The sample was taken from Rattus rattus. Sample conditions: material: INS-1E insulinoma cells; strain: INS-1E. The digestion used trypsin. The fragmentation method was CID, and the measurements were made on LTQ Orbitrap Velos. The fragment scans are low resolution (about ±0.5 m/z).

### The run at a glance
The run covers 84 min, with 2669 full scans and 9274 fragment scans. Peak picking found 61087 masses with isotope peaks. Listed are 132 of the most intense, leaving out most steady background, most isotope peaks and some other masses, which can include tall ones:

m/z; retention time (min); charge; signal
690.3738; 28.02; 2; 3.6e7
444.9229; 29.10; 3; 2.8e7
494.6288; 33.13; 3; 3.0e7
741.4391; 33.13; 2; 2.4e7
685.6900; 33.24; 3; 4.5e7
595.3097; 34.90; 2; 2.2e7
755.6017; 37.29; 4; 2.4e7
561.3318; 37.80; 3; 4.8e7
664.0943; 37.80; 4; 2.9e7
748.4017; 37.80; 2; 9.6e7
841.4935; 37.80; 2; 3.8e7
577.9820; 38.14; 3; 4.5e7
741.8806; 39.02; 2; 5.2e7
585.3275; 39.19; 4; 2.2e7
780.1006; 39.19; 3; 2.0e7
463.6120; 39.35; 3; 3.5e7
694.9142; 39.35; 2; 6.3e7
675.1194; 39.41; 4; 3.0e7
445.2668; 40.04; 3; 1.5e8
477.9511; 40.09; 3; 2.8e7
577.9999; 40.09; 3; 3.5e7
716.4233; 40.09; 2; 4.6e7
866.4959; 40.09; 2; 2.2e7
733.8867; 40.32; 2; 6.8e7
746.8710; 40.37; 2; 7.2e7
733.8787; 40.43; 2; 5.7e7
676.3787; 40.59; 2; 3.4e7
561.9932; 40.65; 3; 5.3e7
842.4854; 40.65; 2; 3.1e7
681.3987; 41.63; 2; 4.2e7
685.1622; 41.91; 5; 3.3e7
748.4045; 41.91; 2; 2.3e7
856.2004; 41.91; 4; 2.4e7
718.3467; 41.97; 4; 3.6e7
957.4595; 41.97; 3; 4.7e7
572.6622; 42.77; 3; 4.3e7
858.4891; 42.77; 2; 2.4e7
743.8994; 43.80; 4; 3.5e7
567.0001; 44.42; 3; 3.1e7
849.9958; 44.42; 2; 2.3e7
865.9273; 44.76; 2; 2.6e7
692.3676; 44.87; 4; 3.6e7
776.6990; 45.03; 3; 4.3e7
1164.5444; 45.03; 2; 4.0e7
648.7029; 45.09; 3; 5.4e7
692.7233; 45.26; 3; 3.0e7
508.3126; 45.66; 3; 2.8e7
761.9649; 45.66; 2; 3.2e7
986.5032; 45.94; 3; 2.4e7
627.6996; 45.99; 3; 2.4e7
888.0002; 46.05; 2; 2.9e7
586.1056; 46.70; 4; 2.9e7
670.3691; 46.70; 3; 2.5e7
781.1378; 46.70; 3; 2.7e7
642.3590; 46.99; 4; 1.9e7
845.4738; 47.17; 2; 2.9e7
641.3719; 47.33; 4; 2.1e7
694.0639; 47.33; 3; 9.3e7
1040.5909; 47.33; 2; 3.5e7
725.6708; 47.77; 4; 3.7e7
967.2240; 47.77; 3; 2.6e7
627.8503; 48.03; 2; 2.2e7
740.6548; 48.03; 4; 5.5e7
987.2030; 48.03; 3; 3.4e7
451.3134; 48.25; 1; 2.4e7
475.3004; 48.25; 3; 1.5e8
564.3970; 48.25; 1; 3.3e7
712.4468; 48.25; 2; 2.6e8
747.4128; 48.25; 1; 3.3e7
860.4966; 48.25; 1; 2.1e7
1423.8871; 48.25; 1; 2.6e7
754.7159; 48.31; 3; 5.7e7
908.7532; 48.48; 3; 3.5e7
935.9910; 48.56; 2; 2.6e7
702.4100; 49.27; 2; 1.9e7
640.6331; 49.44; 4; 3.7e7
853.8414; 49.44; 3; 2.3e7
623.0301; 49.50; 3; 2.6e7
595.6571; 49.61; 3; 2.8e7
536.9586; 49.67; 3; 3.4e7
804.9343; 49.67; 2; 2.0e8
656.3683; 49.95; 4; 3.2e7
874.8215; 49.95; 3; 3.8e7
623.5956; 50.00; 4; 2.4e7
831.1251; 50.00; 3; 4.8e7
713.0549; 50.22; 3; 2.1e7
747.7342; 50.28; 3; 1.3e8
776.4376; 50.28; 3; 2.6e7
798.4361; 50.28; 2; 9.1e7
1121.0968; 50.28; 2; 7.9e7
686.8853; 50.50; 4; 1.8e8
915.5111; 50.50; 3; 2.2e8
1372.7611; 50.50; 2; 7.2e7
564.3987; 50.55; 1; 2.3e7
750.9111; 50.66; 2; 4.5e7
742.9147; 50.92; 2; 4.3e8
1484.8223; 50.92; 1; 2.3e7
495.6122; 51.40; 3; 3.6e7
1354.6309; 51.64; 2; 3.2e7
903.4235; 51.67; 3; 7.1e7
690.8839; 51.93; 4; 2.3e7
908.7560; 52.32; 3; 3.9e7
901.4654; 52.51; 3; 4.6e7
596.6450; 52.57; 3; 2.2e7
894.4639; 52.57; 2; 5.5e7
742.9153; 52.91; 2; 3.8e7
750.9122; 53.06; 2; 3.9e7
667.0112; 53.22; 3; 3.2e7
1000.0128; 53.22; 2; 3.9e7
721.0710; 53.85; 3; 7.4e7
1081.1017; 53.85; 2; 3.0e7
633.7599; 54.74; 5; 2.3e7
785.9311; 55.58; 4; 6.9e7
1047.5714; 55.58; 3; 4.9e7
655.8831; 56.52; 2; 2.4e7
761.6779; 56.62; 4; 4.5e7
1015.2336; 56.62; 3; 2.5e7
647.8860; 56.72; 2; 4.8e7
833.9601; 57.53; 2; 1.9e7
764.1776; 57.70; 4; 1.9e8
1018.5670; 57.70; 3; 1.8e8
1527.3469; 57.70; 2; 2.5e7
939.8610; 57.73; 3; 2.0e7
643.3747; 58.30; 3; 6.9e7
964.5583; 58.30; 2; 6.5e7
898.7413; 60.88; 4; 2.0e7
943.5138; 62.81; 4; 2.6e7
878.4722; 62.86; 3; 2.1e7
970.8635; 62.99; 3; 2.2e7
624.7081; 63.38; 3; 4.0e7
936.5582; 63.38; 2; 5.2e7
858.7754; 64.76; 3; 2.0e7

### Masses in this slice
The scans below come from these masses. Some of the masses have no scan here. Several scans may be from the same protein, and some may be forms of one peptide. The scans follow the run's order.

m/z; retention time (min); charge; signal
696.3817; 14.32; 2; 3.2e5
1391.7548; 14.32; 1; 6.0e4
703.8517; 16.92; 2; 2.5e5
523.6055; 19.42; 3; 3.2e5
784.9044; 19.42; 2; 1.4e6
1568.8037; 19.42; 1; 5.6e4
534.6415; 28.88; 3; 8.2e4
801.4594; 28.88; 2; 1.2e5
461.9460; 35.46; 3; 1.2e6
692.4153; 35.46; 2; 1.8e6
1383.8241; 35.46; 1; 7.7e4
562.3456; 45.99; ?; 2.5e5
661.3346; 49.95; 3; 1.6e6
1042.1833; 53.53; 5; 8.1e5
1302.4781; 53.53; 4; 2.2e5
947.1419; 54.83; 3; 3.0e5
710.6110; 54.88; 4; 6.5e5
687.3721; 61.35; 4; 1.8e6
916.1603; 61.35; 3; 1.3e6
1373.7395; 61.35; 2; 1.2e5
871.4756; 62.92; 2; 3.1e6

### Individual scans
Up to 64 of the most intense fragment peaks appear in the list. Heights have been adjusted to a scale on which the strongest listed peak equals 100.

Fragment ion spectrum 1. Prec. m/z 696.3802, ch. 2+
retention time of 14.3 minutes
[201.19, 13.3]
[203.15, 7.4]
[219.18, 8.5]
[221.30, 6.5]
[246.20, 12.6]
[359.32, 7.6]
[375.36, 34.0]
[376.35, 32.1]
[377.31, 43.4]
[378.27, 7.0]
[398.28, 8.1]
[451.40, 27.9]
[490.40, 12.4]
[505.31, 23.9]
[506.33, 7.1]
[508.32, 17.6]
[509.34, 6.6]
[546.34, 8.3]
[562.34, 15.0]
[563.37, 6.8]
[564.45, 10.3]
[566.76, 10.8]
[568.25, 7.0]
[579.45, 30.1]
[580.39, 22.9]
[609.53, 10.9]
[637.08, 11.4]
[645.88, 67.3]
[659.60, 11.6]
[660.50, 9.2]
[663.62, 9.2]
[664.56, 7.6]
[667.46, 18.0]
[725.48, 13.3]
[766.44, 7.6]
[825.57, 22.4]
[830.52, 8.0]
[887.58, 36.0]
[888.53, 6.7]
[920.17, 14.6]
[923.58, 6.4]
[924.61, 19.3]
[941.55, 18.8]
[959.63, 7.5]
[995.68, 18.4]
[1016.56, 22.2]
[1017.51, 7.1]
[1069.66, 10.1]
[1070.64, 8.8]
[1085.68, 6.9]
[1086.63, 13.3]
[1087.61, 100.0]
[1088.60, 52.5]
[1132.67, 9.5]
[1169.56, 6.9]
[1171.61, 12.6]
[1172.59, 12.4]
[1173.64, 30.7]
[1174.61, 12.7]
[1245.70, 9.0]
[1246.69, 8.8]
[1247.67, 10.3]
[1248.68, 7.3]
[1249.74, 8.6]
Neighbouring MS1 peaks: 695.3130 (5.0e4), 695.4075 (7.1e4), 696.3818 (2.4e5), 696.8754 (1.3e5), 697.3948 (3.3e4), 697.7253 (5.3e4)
Assigned peaks:
m/z 451.40: y1 +K[+304.2054]
m/z 580.39: y2 +E
m/z 667.46: y3 +S
m/z 830.52: y4 +Y
m/z 887.58: y5 +G
m/z 1016.56: y6 +E
m/z 505.31: b2 +[+304.2054]-AE
m/z 562.34: b3 +G
m/z 725.48: b4 +Y
m/z 941.55: b6 +SE
m/z 923.58: b6-H2O
m/z 506.33: b2 isotope
m/z 888.53: y5 isotope
m/z 1017.51: y6 isotope
Sequence: [+304.2054]-AEGYSEK[+304.2054]
Estimated probability: 0.95

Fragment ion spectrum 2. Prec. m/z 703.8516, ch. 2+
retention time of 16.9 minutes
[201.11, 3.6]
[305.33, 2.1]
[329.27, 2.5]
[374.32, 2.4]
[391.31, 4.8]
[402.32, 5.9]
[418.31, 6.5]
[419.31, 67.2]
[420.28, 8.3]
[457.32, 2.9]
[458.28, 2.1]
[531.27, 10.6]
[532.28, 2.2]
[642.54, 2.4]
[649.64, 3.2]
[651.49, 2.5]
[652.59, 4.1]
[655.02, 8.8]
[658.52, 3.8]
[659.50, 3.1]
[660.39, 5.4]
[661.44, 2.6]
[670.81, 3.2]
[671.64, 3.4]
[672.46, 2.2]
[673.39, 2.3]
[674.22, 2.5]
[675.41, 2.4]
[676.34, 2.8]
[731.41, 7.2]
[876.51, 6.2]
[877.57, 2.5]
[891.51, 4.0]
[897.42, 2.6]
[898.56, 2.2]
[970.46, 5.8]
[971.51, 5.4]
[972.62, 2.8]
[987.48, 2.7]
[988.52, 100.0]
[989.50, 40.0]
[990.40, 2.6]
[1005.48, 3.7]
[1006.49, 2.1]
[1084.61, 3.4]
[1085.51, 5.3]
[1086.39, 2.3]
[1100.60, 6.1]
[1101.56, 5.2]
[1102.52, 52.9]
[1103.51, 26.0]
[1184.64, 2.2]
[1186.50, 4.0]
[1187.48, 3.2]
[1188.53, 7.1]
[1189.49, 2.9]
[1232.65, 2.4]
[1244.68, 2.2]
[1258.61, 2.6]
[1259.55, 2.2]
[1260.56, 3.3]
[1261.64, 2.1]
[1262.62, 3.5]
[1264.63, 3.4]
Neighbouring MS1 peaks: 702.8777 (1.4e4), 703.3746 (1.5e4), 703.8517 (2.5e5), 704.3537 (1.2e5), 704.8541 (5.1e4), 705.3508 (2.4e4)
Assigned peaks:
m/z 402.32: y3 +NLR
m/z 531.27: y4 +E
m/z 660.39: y5 +E
m/z 731.41: y6 +A
m/z 891.51: y7 +C[+57.0215]
m/z 988.52: y8 +P
m/z 419.31: b1 +[+304.2054]-N
m/z 676.34: b3 +PC[+57.0215]
m/z 876.51: b5 +AE
m/z 1005.48: b6 +E
m/z 1232.65: b8 +NL
m/z 970.46: y8-H2O
m/z 658.52: b3-H2O
m/z 987.48: b6-H2O
m/z 1102.52: b7-NH3
m/z 391.31: a1
m/z 420.28: b1 isotope
m/z 532.28: y4 isotope
m/z 661.44: y5 isotope
m/z 877.57: b5 isotope
m/z 989.50: y8 isotope
m/z 1006.49: b6 isotope
m/z 1103.51: b7-NH3 isotope
Sequence: [+304.2054]-NPC[+57.0215]AEENLR
Estimated probability: 0.99

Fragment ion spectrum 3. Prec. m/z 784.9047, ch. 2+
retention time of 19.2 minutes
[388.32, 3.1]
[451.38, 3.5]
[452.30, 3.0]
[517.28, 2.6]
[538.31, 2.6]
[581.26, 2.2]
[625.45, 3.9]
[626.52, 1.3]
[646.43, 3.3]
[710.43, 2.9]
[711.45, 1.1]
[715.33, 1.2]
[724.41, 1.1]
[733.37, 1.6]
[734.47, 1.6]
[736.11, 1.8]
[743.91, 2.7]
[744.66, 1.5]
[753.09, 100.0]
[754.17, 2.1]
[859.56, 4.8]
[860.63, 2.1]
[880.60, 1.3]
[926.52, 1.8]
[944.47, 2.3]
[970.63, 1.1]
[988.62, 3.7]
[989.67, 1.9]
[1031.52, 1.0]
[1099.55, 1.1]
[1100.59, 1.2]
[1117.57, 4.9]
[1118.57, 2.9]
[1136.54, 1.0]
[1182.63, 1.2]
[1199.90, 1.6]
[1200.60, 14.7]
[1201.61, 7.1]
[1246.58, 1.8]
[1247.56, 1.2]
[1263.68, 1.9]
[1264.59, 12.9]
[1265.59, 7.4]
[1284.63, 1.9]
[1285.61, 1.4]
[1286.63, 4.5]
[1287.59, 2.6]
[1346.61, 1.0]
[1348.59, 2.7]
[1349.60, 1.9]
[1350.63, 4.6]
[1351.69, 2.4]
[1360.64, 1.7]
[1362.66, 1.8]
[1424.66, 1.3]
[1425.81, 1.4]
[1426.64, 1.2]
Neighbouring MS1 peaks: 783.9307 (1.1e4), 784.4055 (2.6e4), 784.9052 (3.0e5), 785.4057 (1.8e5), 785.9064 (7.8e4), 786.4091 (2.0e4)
Assigned peaks:
m/z 451.38: y1 +K[+304.2054]
m/z 538.31: y2 +S
m/z 625.45: y3 +S
m/z 859.56: y5 +SF
m/z 988.62: y6 +E
m/z 1117.57: y7 +E
m/z 452.30: b1 +[+304.2054]-M[+15.9949]
m/z 581.26: b2 +E
m/z 710.43: b3 +E
m/z 944.47: b5 +SF
m/z 1031.52: b6 +S
m/z 1118.57: b7 +S
m/z 626.52: y3 isotope
m/z 711.45: b3 isotope
m/z 860.63: y5 isotope
m/z 989.67: y6 isotope
Sequence: [+304.2054]-M[+15.9949]EESFSSK[+304.2054]
Estimated probability: 0.90

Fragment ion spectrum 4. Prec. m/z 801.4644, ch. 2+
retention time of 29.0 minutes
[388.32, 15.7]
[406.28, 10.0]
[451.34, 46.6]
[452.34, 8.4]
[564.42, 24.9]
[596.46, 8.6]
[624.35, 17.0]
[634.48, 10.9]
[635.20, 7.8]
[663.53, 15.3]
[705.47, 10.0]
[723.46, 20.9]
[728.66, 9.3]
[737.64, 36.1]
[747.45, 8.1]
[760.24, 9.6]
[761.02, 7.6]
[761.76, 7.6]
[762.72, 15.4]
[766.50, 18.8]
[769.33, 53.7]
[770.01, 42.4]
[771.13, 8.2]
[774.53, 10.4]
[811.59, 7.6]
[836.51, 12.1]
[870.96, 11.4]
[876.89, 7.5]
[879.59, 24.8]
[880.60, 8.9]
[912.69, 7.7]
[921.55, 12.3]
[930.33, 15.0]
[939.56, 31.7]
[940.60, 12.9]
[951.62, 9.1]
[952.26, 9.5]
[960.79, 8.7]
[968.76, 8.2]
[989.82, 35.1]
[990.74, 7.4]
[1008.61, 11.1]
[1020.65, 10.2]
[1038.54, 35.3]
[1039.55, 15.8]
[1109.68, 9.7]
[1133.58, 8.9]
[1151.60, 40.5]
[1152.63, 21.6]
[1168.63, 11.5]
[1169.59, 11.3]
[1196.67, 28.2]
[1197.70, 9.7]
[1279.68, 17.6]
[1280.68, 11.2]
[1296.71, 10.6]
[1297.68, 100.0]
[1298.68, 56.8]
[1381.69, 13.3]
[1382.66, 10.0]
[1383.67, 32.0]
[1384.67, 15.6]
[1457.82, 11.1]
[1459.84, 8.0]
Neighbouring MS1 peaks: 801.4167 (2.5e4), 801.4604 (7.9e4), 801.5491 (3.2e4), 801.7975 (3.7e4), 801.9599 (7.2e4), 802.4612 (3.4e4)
Assigned peaks:
m/z 451.34: y1 +K[+304.2054]
m/z 564.42: y2 +L
m/z 663.53: y3 +V
m/z 879.59: y5 +SE
m/z 1008.61: y6 +E
m/z 1109.68: y7 +T
m/z 1196.67: y8 +S
m/z 406.28: b1 +[+304.2054]-T
m/z 723.46: b4 +STE
m/z 939.56: b6 +SE
m/z 1038.54: b7 +V
m/z 1151.60: b8 +L
m/z 774.53: y4-H2O
m/z 705.47: b4-H2O
m/z 921.55: b6-H2O
m/z 1133.58: b8-H2O
m/z 452.34: y1 isotope
m/z 880.60: y5 isotope
m/z 940.60: b6 isotope
m/z 1039.55: b7 isotope
m/z 1152.63: b8 isotope
m/z 1197.70: y8 isotope
Sequence: [+304.2054]-TSTESEVLK[+304.2054]
Estimated probability: 0.99

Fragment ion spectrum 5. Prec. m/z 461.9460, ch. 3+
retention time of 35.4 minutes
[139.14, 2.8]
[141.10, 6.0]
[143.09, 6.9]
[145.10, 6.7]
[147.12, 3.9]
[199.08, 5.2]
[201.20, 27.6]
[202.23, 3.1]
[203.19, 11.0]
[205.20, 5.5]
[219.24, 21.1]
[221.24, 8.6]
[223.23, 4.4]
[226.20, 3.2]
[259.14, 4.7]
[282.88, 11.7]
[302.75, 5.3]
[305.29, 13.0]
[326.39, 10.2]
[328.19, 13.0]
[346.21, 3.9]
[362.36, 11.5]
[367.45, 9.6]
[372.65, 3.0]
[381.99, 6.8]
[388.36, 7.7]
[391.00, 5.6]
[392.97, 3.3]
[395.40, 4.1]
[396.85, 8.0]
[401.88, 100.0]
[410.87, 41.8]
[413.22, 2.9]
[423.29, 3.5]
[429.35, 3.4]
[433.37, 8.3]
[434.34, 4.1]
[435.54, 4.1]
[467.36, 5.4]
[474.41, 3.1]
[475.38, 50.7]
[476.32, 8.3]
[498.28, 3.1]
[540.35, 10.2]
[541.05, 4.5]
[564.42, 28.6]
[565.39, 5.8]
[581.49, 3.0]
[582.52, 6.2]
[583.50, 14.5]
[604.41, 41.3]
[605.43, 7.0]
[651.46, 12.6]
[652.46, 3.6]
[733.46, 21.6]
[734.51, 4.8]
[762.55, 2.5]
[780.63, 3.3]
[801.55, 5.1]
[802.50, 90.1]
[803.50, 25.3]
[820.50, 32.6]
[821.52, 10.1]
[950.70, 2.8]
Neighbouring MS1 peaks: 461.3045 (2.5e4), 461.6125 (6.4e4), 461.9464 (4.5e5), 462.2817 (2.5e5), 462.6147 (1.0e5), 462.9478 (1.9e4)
Assigned peaks:
m/z 226.20: y1++ +K[+304.2054]
m/z 564.42: y2 +L
m/z 282.88: y2++
m/z 651.46: y3 +S
m/z 326.39: y3++
m/z 780.63: y4 +E
m/z 391.00: y4++
m/z 362.36: b1 +[+304.2054]-G
m/z 475.38: b2 +I
m/z 604.41: b3 +E
m/z 733.46: b4 +E
m/z 367.45: b4++
m/z 820.50: b5 +S
m/z 410.87: b5++
m/z 467.36: b6++ +L
m/z 433.37: y1-H2O
m/z 762.55: y4-H2O
m/z 802.50: b5-H2O
m/z 401.88: b5-H2O++
m/z 476.32: b2 isotope
m/z 565.39: y2 isotope
m/z 605.43: b3 isotope
m/z 652.46: y3 isotope
m/z 734.51: b4 isotope
m/z 803.50: b5-H2O isotope
m/z 821.52: b5 isotope
Sequence: [+304.2054]-GIEESLK[+304.2054]
Estimated probability: 0.99

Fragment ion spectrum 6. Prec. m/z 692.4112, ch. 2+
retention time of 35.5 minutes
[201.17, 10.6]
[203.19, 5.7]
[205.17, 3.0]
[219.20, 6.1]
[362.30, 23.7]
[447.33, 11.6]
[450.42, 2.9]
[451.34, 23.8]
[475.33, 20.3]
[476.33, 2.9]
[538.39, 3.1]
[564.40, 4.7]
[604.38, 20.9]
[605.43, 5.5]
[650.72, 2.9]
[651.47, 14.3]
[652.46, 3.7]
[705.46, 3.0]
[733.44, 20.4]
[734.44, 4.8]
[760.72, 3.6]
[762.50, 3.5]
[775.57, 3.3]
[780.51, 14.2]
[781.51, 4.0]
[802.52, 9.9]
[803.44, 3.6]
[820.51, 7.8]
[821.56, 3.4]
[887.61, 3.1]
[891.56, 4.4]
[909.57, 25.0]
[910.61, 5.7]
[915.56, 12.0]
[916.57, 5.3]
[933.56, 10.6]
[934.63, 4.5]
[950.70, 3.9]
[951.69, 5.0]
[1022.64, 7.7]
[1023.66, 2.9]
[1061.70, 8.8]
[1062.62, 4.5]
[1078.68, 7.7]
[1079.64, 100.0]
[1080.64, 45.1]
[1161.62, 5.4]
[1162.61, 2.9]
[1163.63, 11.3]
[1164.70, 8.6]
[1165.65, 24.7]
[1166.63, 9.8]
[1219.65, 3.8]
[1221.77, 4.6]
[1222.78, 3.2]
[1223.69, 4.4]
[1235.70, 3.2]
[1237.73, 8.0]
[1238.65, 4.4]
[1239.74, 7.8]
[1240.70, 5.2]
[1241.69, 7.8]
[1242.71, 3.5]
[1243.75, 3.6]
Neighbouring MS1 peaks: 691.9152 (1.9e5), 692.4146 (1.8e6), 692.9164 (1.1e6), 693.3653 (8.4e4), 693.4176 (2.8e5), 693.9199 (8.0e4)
Same neutral mass as scan 5, in a different charge state and at about the same time. Recurring here: scan 5's b1, b2, b3, b4, b5, y2, y3 and y4.
Assigned peaks:
m/z 451.34: y1 +K[+304.2054]
m/z 564.40: y2 +L
m/z 651.47: y3 +S
m/z 780.51: y4 +E
m/z 909.57: y5 +E
m/z 1022.64: y6 +I
m/z 362.30: b1 +[+304.2054]-G
m/z 475.33: b2 +I
m/z 604.38: b3 +E
m/z 733.44: b4 +E
m/z 820.51: b5 +S
m/z 933.56: b6 +L
m/z 762.50: y4-H2O
m/z 891.56: y5-H2O
m/z 802.52: b5-H2O
m/z 915.56: b6-H2O
m/z 447.33: a2
m/z 705.46: a4
m/z 476.33: b2 isotope
m/z 605.43: b3 isotope
m/z 652.46: y3 isotope
m/z 734.44: b4 isotope
m/z 781.51: y4 isotope
m/z 803.44: b5-H2O isotope
m/z 821.56: b5 isotope
m/z 910.61: y5 isotope
m/z 916.57: b6-H2O isotope
m/z 934.63: b6 isotope
m/z 1023.66: y6 isotope
Sequence: [+304.2054]-GIEESLK[+304.2054]
Estimated probability: 0.90

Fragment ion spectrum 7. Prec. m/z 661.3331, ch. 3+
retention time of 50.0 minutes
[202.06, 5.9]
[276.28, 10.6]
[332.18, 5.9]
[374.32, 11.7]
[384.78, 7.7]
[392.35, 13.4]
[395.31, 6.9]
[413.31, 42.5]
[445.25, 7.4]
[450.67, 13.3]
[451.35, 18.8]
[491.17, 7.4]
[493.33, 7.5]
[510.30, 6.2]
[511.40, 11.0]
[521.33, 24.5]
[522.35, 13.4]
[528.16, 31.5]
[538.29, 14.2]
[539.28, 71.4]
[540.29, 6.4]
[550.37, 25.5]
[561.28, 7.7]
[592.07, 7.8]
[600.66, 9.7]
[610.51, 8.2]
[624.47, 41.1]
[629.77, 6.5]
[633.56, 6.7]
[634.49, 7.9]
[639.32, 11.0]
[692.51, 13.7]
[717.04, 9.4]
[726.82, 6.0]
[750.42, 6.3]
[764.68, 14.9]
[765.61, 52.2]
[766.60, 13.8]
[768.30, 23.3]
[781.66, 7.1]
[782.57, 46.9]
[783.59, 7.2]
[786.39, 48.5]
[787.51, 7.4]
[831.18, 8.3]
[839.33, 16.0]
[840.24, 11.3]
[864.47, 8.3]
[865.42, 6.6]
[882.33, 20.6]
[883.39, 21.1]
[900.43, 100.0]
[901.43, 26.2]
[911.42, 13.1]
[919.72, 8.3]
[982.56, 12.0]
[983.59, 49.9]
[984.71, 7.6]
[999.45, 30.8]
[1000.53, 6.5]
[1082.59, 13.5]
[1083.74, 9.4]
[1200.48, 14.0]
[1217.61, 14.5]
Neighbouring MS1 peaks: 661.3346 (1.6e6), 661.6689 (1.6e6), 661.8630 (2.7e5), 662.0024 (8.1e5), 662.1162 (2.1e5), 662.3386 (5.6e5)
Assigned peaks:
m/z 276.28: y2 +TR
m/z 413.31: y3 +H
m/z 528.16: y4 +D
m/z 786.39: y6 +EE
m/z 900.43: y7 +N
m/z 450.67: y7++
m/z 999.45: y8 +V
m/z 1217.61: y9 +W[+31.9898]
m/z 392.35: b1 +[+304.2054]-S
m/z 539.28: b2 +F
m/z 765.61: b4 +LI
m/z 983.59: b5 +W[+31.9898]
m/z 1082.59: b6 +V
m/z 395.31: y3-H2O
m/z 510.30: y4-H2O
m/z 639.32: y5-H2O
m/z 384.78: y6-H2O++
m/z 883.39: y7-NH3
m/z 1200.48: y9-NH3
m/z 521.33: b2-H2O
m/z 634.49: b3-H2O
m/z 511.40: a2
m/z 624.47: a3
m/z 540.29: b2 isotope
m/z 766.60: b4 isotope
m/z 787.51: y6 isotope
m/z 901.43: y7 isotope
m/z 984.71: b5 isotope
m/z 1000.53: y8 isotope
m/z 1083.74: b6 isotope
Sequence: [+304.2054]-SFLIW[+31.9898]VNEEDHTR
Estimated probability: 0.90

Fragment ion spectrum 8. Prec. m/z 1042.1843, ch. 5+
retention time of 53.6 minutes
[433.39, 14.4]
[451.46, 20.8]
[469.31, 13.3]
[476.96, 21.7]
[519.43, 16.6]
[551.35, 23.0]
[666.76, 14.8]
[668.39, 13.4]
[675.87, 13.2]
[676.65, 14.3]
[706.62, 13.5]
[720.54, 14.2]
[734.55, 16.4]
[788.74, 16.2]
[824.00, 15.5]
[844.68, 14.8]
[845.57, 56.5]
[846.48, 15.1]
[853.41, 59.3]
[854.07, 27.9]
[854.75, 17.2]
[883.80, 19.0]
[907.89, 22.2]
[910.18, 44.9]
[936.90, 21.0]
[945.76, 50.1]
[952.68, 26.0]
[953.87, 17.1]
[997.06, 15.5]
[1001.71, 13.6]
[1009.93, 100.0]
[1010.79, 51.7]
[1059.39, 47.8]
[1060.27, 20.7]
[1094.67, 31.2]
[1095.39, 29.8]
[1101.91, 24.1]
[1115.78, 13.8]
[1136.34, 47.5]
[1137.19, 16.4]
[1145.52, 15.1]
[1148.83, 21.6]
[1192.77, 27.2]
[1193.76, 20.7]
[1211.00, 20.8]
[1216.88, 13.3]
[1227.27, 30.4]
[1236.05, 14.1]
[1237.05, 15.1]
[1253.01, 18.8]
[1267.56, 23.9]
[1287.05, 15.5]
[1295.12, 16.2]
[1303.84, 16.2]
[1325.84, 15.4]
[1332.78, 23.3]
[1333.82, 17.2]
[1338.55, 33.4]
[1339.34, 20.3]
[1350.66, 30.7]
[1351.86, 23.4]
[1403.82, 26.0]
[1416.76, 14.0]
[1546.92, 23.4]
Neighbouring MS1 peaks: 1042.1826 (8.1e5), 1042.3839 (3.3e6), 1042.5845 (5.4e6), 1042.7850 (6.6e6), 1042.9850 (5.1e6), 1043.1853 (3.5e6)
Assigned peaks:
m/z 451.46: y1 +K[+304.2054]
m/z 883.80: y2 +K[+304.2054]
m/z 1101.91: y4 +AM[+15.9949]
m/z 551.35: y4++
m/z 1216.88: y5 +D
m/z 1303.84: y6 +S
m/z 1416.76: y7 +I
m/z 907.89: y11++
m/z 1267.56: y15++
m/z 952.68: b3 +[+304.2054]-QSK[+304.2054]
m/z 476.96: b3++
m/z 1148.83: b5 +PV
m/z 675.87: b7++ +TT
m/z 853.41: b10++ +PEE
m/z 910.18: b11++ +I
m/z 945.76: b12++ +A
m/z 1009.93: b13++ +Q
m/z 1059.39: b14++ +V
m/z 1094.67: b15++ +A
m/z 1145.52: b16++ +T
m/z 1332.78: b7-H2O
m/z 1192.77: b17-H2O++
m/z 433.39: b1 or y1-H2O
m/z 953.87: b3 isotope
m/z 1333.82: b7-H2O isotope
Sequence: [+304.2054]-QSK[+304.2054]PVTTPEEIAQVATISANGDK[+304.2054]DIGNIISDAM[+15.9949]K[+304.2054]K[+304.2054]
Estimated probability: 0.99

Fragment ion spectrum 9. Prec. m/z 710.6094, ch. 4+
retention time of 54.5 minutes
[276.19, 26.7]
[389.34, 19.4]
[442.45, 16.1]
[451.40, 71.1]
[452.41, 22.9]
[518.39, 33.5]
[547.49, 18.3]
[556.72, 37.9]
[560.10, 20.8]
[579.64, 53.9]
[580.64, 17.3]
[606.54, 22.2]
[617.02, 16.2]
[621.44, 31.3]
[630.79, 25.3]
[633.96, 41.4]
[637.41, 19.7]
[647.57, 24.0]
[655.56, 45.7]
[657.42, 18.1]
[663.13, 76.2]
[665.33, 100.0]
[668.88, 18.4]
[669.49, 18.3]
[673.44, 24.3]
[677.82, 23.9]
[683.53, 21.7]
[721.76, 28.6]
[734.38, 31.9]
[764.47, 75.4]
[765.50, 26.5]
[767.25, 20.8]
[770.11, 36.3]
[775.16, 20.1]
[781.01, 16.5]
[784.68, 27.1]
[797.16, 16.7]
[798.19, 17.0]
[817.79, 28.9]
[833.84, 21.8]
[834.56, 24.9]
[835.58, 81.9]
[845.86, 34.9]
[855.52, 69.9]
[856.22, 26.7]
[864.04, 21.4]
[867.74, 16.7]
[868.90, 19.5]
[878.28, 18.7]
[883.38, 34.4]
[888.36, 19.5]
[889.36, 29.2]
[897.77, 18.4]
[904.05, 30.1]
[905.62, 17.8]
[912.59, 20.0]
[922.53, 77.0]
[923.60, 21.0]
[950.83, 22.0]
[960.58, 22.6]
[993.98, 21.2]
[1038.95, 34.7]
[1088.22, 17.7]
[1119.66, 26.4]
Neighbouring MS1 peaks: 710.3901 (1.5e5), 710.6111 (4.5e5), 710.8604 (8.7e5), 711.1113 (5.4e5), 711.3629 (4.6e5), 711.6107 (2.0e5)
Assigned peaks:
m/z 276.19: y2 +TR
m/z 389.34: y3 +L
m/z 518.39: y4 +E
m/z 665.33: y5 +M[+15.9949]
m/z 764.47: y6 +V
m/z 835.58: y7 +A
m/z 922.53: y8 +S
m/z 579.64: y15+++
m/z 621.44: b7++
m/z 770.11: b10++ +LLA
m/z 834.56: b11++ +E
m/z 556.72: b11+++
m/z 878.28: b12++ +S
m/z 1038.95: b15++ +YSA
m/z 1088.22: b16++ +V
m/z 855.52: b19+++ +M[+15.9949]EL
m/z 734.38: b9++ or y13-H2O++
m/z 765.50: y6 isotope
m/z 923.60: y8 isotope
Sequence: [+304.2054]-EREEQQHLLAESYSAVM[+15.9949]ELTR
Estimated probability: 0.99

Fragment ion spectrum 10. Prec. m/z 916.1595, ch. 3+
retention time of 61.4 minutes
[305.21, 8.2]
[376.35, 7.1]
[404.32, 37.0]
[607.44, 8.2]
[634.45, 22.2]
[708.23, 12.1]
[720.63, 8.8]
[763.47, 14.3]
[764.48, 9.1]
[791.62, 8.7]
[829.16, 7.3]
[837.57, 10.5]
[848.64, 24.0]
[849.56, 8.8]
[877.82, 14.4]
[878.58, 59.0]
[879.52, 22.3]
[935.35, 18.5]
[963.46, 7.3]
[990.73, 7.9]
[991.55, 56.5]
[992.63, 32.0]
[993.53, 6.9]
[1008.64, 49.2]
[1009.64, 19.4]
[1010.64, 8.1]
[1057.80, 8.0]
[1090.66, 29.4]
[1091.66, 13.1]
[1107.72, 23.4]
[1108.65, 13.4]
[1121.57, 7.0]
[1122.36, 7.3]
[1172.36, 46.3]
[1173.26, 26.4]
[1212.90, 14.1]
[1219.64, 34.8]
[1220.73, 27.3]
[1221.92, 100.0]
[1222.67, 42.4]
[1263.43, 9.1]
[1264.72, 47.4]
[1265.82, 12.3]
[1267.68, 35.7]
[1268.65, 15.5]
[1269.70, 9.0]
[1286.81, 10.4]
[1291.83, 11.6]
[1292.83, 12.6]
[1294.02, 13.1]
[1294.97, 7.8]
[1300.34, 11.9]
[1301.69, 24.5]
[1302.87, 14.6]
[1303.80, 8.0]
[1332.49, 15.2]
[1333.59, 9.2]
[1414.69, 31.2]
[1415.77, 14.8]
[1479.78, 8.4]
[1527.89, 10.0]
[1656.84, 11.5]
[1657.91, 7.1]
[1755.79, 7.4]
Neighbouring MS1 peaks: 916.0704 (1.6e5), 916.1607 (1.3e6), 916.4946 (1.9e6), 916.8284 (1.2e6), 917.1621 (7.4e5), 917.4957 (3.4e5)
Assigned peaks:
m/z 607.44: y2 +K[+304.2054]R
m/z 720.63: y3 +L
m/z 791.62: y4 +A
m/z 848.64: y5 +G
m/z 1008.64: y6 +C[+57.0215]
m/z 1107.72: y7 +V
m/z 1267.68: y8 +C[+57.0215]
m/z 1414.69: y9 +F
m/z 708.23: y9++
m/z 1527.89: y10 +L
m/z 1656.84: y11 +E
m/z 829.16: y11++
m/z 878.58: y12++ +V
m/z 935.35: y13++ +I
m/z 1121.57: y16++ +EED
m/z 1172.36: y17++ +T
m/z 404.32: b1 +[+304.2054]-V
m/z 634.45: b3 +TE
m/z 763.47: b4 +E
m/z 991.55: b6 +DI
m/z 1090.66: b7 +V
m/z 1219.64: b8 +E
m/z 1479.78: b10 +LF
m/z 1286.81: b17++
m/z 990.73: y6-H2O
m/z 376.35: a1
m/z 849.56: y5 isotope
m/z 1009.64: y6 isotope
m/z 1091.66: b7 isotope
m/z 1108.65: y7 isotope
m/z 1220.73: b8 isotope
m/z 1268.65: y8 isotope
m/z 1415.77: y9 isotope
m/z 1657.91: y11 isotope
Sequence: [+304.2054]-VTEEDIVELFC[+57.0215]VC[+57.0215]GALK[+304.2054]R
Estimated probability: 0.99

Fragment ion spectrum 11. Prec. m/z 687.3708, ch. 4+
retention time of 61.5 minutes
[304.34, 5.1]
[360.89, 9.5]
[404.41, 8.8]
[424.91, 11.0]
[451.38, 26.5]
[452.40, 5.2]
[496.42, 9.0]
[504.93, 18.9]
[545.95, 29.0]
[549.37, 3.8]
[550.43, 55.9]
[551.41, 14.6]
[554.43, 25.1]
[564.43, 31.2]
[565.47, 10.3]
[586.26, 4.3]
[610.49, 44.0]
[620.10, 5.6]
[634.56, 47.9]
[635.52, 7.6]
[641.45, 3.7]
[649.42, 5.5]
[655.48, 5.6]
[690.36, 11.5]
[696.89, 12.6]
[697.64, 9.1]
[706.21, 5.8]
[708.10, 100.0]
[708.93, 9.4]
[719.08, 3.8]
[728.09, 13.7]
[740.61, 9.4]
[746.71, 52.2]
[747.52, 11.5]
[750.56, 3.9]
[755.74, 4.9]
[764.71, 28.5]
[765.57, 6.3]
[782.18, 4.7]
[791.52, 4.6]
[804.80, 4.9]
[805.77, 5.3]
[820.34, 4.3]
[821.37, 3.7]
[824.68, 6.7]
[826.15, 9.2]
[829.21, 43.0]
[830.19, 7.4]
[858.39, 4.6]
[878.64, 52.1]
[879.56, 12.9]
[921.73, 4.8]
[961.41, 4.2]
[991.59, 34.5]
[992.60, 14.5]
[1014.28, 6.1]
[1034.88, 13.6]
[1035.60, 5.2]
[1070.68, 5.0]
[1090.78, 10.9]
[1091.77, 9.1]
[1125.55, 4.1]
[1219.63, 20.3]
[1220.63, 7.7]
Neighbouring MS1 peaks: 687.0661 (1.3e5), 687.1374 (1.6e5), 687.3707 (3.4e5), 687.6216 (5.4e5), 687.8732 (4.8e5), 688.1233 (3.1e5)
The same neutral mass as scan 10, at another charge and at about the same time. The peaks in common include scan 10's b1, b3, b6, b8, y4, y9++ and y11++.
Assigned peaks:
m/z 304.34: y2++ +K[+304.2054]R
m/z 360.89: y3++ +L
m/z 791.52: y4 +A
m/z 424.91: y5++ +G
m/z 504.93: y6++ +C[+57.0215]
m/z 554.43: y7++ +V
m/z 708.10: y9++ +FC[+57.0215]
m/z 764.71: y10++ +L
m/z 829.21: y11++ +E
m/z 586.26: y12+++ +V
m/z 404.41: b1 +[+304.2054]-V
m/z 634.56: b3 +TE
m/z 991.59: b6 +EDI
m/z 1219.63: b8 +VE
m/z 610.49: b8++
m/z 740.61: b10++ +LF
m/z 1014.28: b15++
m/z 1070.68: b16++ +L
m/z 878.64: b5 or y12++
m/z 1090.78: b7 or y7-NH3
m/z 635.52: b3 isotope
m/z 1220.63: b8 isotope
Sequence: [+304.2054]-VTEEDIVELFC[+57.0215]VC[+57.0215]GALK[+304.2054]R
Estimated probability: 0.99

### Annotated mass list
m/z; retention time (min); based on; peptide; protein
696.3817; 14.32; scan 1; [+304.2054]-AEGYSEK[+304.2054]; Fbxo6
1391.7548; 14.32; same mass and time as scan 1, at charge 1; [+304.2054]-AEGYSEK[+304.2054]; Fbxo6
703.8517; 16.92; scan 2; [+304.2054]-NPC[+57.0215]AEENLR; Fbxo6
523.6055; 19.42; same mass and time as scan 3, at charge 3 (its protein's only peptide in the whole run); [+304.2054]-M[+15.9949]EESFSSK[+304.2054]; Tmpo (rests on one peptide)
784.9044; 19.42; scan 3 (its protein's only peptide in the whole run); [+304.2054]-M[+15.9949]EESFSSK[+304.2054]; Tmpo (rests on one peptide)
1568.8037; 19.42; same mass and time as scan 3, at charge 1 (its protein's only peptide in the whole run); [+304.2054]-M[+15.9949]EESFSSK[+304.2054]; Tmpo (rests on one peptide)
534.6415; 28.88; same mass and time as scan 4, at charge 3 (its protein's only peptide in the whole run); [+304.2054]-TSTESEVLK[+304.2054]; Mthfd1 (rests on one peptide)
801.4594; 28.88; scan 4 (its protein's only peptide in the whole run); [+304.2054]-TSTESEVLK[+304.2054]; Mthfd1 (rests on one peptide)
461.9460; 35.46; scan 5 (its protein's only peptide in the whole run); [+304.2054]-GIEESLK[+304.2054]; Hadh (rests on one peptide)
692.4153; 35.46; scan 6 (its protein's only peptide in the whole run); [+304.2054]-GIEESLK[+304.2054]; Hadh (rests on one peptide)
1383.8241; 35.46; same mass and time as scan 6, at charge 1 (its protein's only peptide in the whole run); [+304.2054]-GIEESLK[+304.2054]; Hadh (rests on one peptide)
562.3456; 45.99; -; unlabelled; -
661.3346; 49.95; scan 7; [+304.2054]-SFLIW[+31.9898]VNEEDHTR; Ckmt1
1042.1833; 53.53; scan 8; [+304.2054]-QSK[+304.2054]PVTTPEEIAQVATISANGDK[+304.2054]DIGNIISDAM[+15.9949]K[+304.2054]K[+304.2054]; Hspd1
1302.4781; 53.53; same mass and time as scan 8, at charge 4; [+304.2054]-QSK[+304.2054]PVTTPEEIAQVATISANGDK[+304.2054]DIGNIISDAM[+15.9949]K[+304.2054]K[+304.2054]; Hspd1
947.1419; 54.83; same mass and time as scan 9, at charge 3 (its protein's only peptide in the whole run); [+304.2054]-EREEQQHLLAESYSAVM[+15.9949]ELTR; Mtcl2 (rests on one peptide)
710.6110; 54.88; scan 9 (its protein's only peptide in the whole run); [+304.2054]-EREEQQHLLAESYSAVM[+15.9949]ELTR; Mtcl2 (rests on one peptide)
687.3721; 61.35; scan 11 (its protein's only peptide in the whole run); [+304.2054]-VTEEDIVELFC[+57.0215]VC[+57.0215]GALK[+304.2054]R; Poldip3 (rests on one peptide)
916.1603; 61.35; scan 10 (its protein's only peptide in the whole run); [+304.2054]-VTEEDIVELFC[+57.0215]VC[+57.0215]GALK[+304.2054]R; Poldip3 (rests on one peptide)
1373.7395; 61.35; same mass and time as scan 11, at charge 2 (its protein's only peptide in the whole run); [+304.2054]-VTEEDIVELFC[+57.0215]VC[+57.0215]GALK[+304.2054]R; Poldip3 (rests on one peptide)
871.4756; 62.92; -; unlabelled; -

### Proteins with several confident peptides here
- Scans 1 and 2: 2 peptides of F-box only protein 6 (Fbxo6, Q923V4, Rattus norvegicus). These scans cover residues 82-90 and 141-147 of its 284 residues.